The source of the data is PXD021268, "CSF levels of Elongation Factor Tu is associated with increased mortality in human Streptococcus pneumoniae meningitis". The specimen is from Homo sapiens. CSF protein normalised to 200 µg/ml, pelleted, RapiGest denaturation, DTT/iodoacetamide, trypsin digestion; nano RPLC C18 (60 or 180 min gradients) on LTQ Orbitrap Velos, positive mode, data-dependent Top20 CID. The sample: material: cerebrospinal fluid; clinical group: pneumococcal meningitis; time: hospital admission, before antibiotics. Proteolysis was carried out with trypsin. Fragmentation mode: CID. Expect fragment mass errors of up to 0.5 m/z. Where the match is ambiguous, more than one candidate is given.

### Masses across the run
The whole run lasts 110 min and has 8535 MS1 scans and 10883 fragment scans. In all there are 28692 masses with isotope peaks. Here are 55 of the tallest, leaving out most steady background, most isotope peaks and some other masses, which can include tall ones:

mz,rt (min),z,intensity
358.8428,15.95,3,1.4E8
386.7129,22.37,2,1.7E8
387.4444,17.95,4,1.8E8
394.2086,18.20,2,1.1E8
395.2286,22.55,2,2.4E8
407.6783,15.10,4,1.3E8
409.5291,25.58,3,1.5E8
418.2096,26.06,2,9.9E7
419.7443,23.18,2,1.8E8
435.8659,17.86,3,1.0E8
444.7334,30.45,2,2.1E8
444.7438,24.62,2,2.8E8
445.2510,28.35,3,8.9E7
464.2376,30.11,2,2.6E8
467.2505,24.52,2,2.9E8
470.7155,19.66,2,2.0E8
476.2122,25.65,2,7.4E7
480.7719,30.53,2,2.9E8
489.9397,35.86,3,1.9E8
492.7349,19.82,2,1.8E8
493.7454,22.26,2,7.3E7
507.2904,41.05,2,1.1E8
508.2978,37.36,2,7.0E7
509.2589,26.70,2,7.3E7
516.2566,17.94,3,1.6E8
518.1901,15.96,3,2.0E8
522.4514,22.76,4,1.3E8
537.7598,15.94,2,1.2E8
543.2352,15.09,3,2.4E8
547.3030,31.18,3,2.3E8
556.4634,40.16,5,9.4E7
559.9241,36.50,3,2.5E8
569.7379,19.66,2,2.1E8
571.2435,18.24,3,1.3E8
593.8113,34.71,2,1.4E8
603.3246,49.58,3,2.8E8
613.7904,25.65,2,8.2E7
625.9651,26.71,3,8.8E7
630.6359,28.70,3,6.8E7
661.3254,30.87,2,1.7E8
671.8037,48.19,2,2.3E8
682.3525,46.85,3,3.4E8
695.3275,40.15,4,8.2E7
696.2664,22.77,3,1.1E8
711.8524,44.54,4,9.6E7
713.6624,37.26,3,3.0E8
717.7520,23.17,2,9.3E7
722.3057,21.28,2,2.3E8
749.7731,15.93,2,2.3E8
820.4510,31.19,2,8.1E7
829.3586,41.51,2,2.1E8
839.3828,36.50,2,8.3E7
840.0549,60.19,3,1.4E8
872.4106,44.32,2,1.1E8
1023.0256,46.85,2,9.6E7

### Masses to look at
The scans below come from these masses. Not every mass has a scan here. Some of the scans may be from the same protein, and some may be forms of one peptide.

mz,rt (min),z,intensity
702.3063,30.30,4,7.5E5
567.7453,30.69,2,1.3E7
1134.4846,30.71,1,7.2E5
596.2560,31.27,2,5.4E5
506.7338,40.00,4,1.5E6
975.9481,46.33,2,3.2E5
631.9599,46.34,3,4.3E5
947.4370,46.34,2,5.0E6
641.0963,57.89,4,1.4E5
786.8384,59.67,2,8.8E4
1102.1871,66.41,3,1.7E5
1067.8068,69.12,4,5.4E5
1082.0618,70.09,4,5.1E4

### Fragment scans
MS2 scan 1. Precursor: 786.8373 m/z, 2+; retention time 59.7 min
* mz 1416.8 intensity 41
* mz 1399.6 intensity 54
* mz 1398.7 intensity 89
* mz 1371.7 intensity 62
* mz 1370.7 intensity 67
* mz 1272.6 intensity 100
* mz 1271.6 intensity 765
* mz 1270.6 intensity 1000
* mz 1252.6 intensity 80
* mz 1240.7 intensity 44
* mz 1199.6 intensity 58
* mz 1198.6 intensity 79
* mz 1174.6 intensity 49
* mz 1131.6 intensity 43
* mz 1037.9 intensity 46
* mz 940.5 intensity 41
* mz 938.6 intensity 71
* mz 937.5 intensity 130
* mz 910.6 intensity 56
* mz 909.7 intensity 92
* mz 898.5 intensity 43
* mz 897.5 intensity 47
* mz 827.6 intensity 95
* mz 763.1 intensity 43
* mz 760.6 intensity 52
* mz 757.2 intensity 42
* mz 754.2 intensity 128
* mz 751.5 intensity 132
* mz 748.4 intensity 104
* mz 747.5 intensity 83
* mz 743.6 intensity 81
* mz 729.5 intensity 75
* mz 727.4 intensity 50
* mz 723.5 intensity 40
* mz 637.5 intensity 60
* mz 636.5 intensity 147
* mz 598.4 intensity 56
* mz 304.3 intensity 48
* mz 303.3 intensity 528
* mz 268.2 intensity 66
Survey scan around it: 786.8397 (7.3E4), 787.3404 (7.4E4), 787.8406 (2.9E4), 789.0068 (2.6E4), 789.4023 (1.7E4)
Possible identities: {"SFFSFLGEAFDGAR + a sodium ion in place of a proton (+21.982 Da) (site open)": "unlikely, 30%"}
What each peak is: y3 (303.3), y6 (636.5), y13^2 (743.6), b6 (729.5), b8 (937.5), b11 (1270.6), b13 (1398.7), y9-NH3 (940.5), y11-NH3 (1174.6), b5-H2O (598.4), b11-H2O (1252.6), a13 (1370.7), y6 M+1 (637.5), b8 M+1 (938.6), b11 M+1 (1271.6), b13 M+1 (1399.6)

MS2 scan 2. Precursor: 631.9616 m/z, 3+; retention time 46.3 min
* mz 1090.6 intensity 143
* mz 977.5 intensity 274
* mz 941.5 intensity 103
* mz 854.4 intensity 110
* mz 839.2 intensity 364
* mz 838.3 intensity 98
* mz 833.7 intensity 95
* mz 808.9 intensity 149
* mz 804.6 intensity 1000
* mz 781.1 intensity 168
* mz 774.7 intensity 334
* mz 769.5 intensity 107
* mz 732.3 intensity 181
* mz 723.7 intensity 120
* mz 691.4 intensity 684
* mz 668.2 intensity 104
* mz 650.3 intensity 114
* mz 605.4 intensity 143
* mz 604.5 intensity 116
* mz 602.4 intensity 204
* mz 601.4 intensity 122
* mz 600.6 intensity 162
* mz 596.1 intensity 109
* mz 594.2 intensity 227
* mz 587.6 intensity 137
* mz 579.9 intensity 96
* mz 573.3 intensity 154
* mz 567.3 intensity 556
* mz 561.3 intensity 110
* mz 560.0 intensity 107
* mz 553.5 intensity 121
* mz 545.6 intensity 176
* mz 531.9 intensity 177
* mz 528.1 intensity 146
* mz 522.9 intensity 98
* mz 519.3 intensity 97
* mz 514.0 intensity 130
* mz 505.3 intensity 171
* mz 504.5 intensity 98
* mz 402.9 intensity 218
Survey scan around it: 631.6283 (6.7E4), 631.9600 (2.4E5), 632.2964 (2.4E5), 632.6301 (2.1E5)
Possible identities: {"ASTPNGYDNGIIWATWK": "probable, 90%"}
What each peak is: y4 (505.3), y6 (804.6), y6^2 (402.9), y13^2 (769.5), b10 (977.5), b11 (1090.6), y10^2 or b12^2 (602.4), y5 or b7 (691.4)

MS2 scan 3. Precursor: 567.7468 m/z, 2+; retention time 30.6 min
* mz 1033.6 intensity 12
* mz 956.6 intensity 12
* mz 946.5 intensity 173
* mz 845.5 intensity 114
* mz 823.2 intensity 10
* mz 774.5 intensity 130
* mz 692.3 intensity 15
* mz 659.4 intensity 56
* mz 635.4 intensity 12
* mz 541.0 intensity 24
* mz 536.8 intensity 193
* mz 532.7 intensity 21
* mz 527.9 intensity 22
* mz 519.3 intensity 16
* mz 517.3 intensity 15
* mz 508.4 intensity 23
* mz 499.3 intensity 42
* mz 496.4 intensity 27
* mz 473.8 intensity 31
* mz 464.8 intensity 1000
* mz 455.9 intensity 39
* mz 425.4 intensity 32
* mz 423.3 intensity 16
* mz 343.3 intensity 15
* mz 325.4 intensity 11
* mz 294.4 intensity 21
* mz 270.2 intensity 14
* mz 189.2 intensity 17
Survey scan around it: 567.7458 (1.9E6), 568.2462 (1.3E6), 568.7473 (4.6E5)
Possible identities: {"TSTADYAMFK": "confident, 99%"}
What each peak is: y2 (294.4), y3 (425.4), y4 (496.4), y5 (659.4), y6 (774.5), y7 (845.5), y8 (946.5), y8^2 (473.8), b2 (189.2), y8-H2O^2 (464.8), y9-H2O^2 (508.4), b4-H2O (343.3)

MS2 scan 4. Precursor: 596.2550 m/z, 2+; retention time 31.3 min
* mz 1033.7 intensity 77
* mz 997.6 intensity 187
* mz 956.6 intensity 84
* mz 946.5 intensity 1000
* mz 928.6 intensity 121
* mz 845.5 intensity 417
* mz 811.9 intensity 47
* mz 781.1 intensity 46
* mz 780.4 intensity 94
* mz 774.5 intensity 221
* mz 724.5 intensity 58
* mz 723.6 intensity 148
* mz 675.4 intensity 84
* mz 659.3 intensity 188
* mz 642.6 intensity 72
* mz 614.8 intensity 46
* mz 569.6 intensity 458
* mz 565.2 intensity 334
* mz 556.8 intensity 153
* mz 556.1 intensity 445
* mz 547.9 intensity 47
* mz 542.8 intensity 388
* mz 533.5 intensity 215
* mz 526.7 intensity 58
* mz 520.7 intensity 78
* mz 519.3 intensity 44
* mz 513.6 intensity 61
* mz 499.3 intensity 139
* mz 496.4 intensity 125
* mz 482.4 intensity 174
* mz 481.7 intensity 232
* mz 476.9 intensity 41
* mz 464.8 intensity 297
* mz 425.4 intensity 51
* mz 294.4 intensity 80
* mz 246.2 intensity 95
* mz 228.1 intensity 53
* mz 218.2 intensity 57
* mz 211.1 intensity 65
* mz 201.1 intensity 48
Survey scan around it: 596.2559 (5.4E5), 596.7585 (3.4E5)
Against scan 3, this peptide measures about 57.02 Da heavier. Shared peaks include that scan's y2, y3, y4, y5, y6, y7 and y8. Moved by the same mass: scan 3's b2 to 246.2.
Possible identities: {"(cam)-TSTADYAMFK": "likely, 75%"}
What each peak is: y2 (294.4), y3 (425.4), y4 (496.4), y5 (659.3), y6 (774.5), y7 (845.5), y8 (946.5), y9 (1033.7), b2 (246.2), b5 (533.5), y5-NH3 (642.6), y8-H2O (928.6), y8-H2O^2 (464.8), b2-H2O (228.1), a2 (218.2)

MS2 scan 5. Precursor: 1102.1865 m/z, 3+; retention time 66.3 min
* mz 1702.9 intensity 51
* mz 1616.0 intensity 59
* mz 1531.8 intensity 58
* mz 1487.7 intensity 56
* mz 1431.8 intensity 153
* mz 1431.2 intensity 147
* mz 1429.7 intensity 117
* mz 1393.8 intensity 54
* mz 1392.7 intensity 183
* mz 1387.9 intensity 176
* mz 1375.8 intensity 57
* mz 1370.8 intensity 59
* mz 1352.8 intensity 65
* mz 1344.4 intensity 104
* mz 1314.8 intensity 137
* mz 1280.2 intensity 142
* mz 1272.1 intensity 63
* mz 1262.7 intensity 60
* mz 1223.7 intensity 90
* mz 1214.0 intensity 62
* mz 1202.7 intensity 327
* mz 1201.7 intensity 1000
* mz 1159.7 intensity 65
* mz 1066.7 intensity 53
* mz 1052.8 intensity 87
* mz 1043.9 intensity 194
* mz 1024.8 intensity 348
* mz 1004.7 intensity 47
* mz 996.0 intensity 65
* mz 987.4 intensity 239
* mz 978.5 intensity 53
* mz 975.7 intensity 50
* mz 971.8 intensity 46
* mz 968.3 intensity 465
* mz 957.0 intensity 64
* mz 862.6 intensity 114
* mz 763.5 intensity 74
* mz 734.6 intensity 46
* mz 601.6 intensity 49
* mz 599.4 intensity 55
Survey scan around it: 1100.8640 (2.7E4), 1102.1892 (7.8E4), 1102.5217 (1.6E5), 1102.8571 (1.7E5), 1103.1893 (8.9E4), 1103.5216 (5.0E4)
Possible identities: no peptide assigned

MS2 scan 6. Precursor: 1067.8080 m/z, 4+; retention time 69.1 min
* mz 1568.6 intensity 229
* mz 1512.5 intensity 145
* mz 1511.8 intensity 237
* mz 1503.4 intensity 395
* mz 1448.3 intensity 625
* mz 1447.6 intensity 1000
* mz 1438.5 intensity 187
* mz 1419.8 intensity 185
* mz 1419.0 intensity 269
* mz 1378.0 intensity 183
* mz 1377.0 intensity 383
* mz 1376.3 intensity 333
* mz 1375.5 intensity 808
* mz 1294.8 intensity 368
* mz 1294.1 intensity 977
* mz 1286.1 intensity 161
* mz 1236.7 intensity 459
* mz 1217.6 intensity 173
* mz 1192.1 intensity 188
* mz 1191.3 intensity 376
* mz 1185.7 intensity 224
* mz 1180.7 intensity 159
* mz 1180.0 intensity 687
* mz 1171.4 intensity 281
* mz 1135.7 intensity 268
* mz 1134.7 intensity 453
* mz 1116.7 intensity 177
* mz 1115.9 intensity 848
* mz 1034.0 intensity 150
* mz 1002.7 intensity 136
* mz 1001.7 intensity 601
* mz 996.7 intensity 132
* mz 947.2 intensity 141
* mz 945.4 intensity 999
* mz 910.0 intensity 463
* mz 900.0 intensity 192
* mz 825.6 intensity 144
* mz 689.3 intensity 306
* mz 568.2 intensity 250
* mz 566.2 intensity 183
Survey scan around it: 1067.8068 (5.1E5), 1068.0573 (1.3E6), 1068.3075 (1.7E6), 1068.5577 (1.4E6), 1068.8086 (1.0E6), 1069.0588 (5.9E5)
Possible identities: {"TIHLTMPQLVLQGSYDLQDLLAQAELPAILHTELNLQK": "probable, 90%"}
What each peak is: y18^2 (1001.7), y20^2 (1115.9), y21^2 (1180.0), y22^2 (1236.7), y23^2 (1294.1), y25^2 (1419.0), y26^2 (1447.6), b5 (566.2), b10^2 (568.2), b16^2 (900.0), b22-NH3^2 or b22-H2O^2 (1217.6), y24^2 or b12 (1375.5)

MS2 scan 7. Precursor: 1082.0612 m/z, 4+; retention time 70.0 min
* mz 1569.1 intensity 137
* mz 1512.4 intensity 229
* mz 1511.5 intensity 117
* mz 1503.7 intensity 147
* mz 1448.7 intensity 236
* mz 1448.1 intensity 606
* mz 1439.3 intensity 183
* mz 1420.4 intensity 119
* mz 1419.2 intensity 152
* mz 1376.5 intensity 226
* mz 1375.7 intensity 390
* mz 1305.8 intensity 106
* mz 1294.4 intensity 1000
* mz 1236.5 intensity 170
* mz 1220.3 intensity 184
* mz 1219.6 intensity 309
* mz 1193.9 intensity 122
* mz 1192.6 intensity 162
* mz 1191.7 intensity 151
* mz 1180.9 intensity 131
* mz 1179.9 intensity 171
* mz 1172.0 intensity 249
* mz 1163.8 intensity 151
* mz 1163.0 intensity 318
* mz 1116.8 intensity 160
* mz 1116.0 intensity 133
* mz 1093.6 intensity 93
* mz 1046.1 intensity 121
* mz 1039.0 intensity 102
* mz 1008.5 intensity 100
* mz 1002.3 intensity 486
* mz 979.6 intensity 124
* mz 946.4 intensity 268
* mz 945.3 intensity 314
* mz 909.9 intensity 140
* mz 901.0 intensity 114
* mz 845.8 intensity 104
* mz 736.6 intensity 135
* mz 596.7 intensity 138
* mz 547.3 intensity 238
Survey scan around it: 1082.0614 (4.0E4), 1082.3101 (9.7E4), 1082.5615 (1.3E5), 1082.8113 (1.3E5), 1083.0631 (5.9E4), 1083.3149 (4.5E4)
Possible identities: {"(cam)-TIHLTMPQLVLQGSYDLQDLLAQAELPAILHTELNLQK": "unlikely, 15%", "TIH(cam)LTMPQLVLQGSYDLQDLLAQAELPAILHTELNLQK": "unlikely, 15%"}
Positional isomers that this scan does not fully resolve.
What each peak is under the best match: y17^2 (945.3), y20^2 (1116.0), y21^2 (1179.9), y22^2 (1236.5), y24^2 (1375.7), y27^2 (1511.5), b8 (979.6), b9^2 (547.3), b10^2 (596.7), b20^2 (1163.0), b21^2 (1219.6), y15^2 or y7 (845.8), b25^2 or y25^2 (1419.2)

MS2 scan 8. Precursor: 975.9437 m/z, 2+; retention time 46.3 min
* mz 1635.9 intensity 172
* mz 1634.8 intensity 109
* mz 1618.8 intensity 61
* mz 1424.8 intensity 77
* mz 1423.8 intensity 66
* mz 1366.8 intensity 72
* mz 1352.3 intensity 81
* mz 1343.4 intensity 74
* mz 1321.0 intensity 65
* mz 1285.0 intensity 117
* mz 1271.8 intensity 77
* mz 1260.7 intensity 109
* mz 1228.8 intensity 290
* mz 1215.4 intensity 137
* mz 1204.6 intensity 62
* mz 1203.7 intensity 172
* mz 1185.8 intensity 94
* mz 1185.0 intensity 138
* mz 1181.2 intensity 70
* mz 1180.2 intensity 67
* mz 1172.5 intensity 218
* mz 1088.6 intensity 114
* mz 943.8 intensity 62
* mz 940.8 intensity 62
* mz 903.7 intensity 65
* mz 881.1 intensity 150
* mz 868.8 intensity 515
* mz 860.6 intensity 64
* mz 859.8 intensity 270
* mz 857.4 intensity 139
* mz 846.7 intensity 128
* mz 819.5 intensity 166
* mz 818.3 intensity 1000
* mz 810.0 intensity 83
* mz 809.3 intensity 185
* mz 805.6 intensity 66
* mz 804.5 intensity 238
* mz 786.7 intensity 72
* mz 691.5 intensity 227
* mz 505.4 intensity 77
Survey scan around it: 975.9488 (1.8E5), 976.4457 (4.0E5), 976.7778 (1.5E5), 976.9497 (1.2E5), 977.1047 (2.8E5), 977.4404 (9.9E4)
Possible identities: {"(cam)-ASTPNGYDNGIIWATWK": "likely, 65%"}
What each peak is: y4 (505.4), y5 (691.5), y6 (804.5), y9 (1088.6), y10 (1203.7), y11 (1366.8), y12 (1423.8), y14 (1634.8), y14^2 (818.3), y15^2 (868.8), b12 (1260.7), b15 (1618.8), y6 M+1 (805.6), y10 M+1 (1204.6)

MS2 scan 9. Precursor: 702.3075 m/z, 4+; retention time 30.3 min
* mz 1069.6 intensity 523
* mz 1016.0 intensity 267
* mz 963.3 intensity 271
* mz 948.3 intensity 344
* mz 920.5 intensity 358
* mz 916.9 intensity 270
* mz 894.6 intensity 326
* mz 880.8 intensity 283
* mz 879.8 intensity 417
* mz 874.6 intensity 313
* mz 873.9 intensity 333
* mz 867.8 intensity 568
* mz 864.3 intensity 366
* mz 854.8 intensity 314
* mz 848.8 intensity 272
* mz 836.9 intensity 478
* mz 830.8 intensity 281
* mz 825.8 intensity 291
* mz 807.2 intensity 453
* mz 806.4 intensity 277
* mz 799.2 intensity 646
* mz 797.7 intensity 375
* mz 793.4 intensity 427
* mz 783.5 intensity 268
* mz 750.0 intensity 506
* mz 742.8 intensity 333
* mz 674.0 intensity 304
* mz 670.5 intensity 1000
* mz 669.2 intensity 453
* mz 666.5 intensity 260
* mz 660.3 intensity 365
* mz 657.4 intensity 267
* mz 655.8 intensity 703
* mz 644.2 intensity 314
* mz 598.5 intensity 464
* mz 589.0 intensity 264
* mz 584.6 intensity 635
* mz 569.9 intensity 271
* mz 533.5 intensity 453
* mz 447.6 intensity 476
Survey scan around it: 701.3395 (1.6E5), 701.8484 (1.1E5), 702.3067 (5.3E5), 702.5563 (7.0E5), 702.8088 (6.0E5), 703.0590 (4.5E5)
Possible identities: {"VAQLEAQC(cam)QEPC(cam)KDTVQIHDITGK + a calcium ion in place of two protons (+37.947 Da) (site open)": "possible, 40%"}
What each peak is: y5 (533.5), y6 (670.5), y7 (783.5), y14^2 (806.4), y20^3 (799.2), y21^3 (836.9), b14^2 (848.8), b16^2 (948.3)

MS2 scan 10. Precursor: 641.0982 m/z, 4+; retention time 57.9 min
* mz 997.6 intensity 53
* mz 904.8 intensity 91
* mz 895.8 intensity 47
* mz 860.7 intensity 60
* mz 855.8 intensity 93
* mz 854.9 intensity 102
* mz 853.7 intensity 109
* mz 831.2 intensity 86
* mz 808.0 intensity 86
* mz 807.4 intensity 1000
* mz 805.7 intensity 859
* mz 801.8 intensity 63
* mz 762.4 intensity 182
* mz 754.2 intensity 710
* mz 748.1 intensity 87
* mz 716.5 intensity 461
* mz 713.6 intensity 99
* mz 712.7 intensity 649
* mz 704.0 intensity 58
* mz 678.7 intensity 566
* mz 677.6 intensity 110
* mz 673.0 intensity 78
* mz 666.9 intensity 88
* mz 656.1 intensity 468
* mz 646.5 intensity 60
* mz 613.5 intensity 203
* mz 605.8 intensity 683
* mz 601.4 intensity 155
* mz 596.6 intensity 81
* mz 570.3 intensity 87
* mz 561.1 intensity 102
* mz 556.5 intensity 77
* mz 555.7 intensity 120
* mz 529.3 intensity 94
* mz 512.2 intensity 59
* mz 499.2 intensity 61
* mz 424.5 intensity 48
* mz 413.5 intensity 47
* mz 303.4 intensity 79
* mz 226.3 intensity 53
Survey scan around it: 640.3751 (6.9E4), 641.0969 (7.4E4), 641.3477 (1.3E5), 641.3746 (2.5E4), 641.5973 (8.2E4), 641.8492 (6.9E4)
Possible identities: no reliable match

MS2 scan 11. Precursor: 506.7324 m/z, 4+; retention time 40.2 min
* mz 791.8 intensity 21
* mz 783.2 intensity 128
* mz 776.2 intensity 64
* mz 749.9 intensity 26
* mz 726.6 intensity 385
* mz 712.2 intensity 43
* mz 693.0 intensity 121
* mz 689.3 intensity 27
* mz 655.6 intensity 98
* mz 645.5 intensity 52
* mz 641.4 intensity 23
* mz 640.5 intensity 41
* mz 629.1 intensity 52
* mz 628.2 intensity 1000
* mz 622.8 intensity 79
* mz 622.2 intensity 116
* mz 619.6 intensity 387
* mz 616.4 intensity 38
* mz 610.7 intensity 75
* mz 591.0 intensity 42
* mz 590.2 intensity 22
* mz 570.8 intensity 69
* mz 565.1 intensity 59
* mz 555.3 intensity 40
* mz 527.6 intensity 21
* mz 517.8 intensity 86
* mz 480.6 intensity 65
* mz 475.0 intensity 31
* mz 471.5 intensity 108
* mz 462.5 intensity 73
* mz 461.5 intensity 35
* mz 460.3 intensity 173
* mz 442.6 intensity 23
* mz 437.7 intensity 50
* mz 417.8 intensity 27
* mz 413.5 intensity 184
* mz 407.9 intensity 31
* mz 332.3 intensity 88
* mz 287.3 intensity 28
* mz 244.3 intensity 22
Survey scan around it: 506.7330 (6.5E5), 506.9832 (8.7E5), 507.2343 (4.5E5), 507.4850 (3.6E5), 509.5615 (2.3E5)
Possible identities: {"AAPSVTLFPPSSEELQANK with a calcium ion in place of two protons (+37.947 Da) (unlocalised)": "possible, 40%"}
What each peak is: y3 (332.3), y4 (460.3), y10^2 (570.8), y11^2 (619.6), y12^2 (693.0), b7 (640.5), b14^2 (726.6), b15^2 (783.2), y4 M+1 (461.5)

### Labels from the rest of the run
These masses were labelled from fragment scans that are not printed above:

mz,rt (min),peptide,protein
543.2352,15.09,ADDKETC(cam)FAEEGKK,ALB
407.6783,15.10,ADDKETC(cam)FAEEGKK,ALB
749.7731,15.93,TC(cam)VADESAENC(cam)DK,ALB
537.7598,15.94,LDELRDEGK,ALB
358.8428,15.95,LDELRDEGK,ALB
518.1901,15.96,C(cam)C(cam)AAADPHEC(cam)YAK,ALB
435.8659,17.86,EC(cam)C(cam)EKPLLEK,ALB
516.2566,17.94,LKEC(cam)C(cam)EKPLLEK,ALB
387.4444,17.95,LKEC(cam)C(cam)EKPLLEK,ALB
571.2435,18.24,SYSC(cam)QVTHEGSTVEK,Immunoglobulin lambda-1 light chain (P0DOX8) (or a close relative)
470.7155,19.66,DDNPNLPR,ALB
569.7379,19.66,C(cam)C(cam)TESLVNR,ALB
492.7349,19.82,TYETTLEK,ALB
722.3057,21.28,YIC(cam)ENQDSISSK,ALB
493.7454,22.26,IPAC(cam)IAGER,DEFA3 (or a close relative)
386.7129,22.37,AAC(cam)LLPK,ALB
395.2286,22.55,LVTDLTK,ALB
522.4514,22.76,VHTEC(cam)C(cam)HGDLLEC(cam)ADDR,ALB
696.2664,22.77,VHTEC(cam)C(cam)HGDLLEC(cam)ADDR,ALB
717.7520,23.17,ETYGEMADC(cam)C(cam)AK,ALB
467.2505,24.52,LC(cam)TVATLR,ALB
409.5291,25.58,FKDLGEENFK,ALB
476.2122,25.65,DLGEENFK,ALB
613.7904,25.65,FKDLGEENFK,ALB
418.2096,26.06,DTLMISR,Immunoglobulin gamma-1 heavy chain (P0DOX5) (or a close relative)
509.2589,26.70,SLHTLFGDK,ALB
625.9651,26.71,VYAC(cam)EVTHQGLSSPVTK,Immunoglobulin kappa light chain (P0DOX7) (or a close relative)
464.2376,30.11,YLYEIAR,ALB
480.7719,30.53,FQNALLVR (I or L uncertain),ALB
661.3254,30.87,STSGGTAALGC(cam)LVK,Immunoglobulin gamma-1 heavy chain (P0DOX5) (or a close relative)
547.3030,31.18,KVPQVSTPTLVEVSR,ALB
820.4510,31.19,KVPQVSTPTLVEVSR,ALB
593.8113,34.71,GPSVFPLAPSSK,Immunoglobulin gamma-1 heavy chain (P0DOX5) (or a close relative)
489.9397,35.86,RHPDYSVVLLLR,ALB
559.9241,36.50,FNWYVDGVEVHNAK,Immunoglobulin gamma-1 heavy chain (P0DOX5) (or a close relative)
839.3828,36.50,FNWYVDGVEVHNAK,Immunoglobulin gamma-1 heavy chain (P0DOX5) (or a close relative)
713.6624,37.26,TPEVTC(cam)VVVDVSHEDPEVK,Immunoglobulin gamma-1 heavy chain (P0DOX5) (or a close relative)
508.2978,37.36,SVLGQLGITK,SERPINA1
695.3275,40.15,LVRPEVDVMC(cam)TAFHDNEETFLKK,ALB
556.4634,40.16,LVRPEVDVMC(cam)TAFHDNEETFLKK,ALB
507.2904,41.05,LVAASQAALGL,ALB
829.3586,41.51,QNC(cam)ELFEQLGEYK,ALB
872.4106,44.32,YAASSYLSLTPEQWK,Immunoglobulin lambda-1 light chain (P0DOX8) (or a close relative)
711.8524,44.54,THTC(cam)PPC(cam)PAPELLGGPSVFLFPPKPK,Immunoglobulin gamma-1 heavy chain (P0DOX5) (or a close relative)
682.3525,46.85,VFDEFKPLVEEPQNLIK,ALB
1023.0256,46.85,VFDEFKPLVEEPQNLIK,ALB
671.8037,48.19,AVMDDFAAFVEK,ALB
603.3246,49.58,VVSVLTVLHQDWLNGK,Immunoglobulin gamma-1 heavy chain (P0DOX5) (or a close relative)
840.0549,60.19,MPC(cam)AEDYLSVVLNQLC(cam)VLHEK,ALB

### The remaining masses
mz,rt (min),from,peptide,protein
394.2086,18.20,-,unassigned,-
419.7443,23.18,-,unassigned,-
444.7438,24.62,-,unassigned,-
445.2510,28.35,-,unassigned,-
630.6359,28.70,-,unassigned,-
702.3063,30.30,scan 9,"VAQLEAQC(cam)QEPC(cam)KDTVQIHDITGK plus a calcium ion in place of two protons (+37.947 Da), site not determined (only a guess)","FGG, if the peptide is right"
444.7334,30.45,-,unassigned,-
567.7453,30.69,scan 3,TSTADYAMFK,FGG
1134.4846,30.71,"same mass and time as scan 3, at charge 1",TSTADYAMFK,FGG
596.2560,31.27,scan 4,(cam)-TSTADYAMFK (uncertain),"FGG, if the peptide is right"
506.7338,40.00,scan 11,"AAPSVTLFPPSSEELQANK and a calcium ion in place of two protons (+37.947 Da), position not fixed by the fragments (only a guess)","IGLC2 (or a close relative), if the peptide is right"
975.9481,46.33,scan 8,(cam)-ASTPNGYDNGIIWATWK (uncertain),"FGG, if the peptide is right"
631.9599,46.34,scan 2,ASTPNGYDNGIIWATWK,FGG
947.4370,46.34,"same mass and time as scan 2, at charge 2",ASTPNGYDNGIIWATWK,FGG
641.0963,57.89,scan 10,unassigned,-
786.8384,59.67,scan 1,"SFFSFLGEAFDGAR, carrying a sodium ion in place of a proton (+21.982 Da) at an undetermined site (only a guess)","SAA1 (or a close relative), if the peptide is right"
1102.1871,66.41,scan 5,unassigned,-
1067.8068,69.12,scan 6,TIHLTMPQLVLQGSYDLQDLLAQAELPAILHTELNLQK,AGT
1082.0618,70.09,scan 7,(cam)-TIHLTMPQLVLQGSYDLQDLLAQAELPAILHTELNLQK (only a guess),"AGT, if the peptide is right"

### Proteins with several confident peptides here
- Scans 2 and 3: 2 peptides of Fibrinogen gamma chain (FGG, P02679). These scans cover residues 283-292 and 383-399 of its 453 residues. Scans 4, 8 and 9 may belong here too.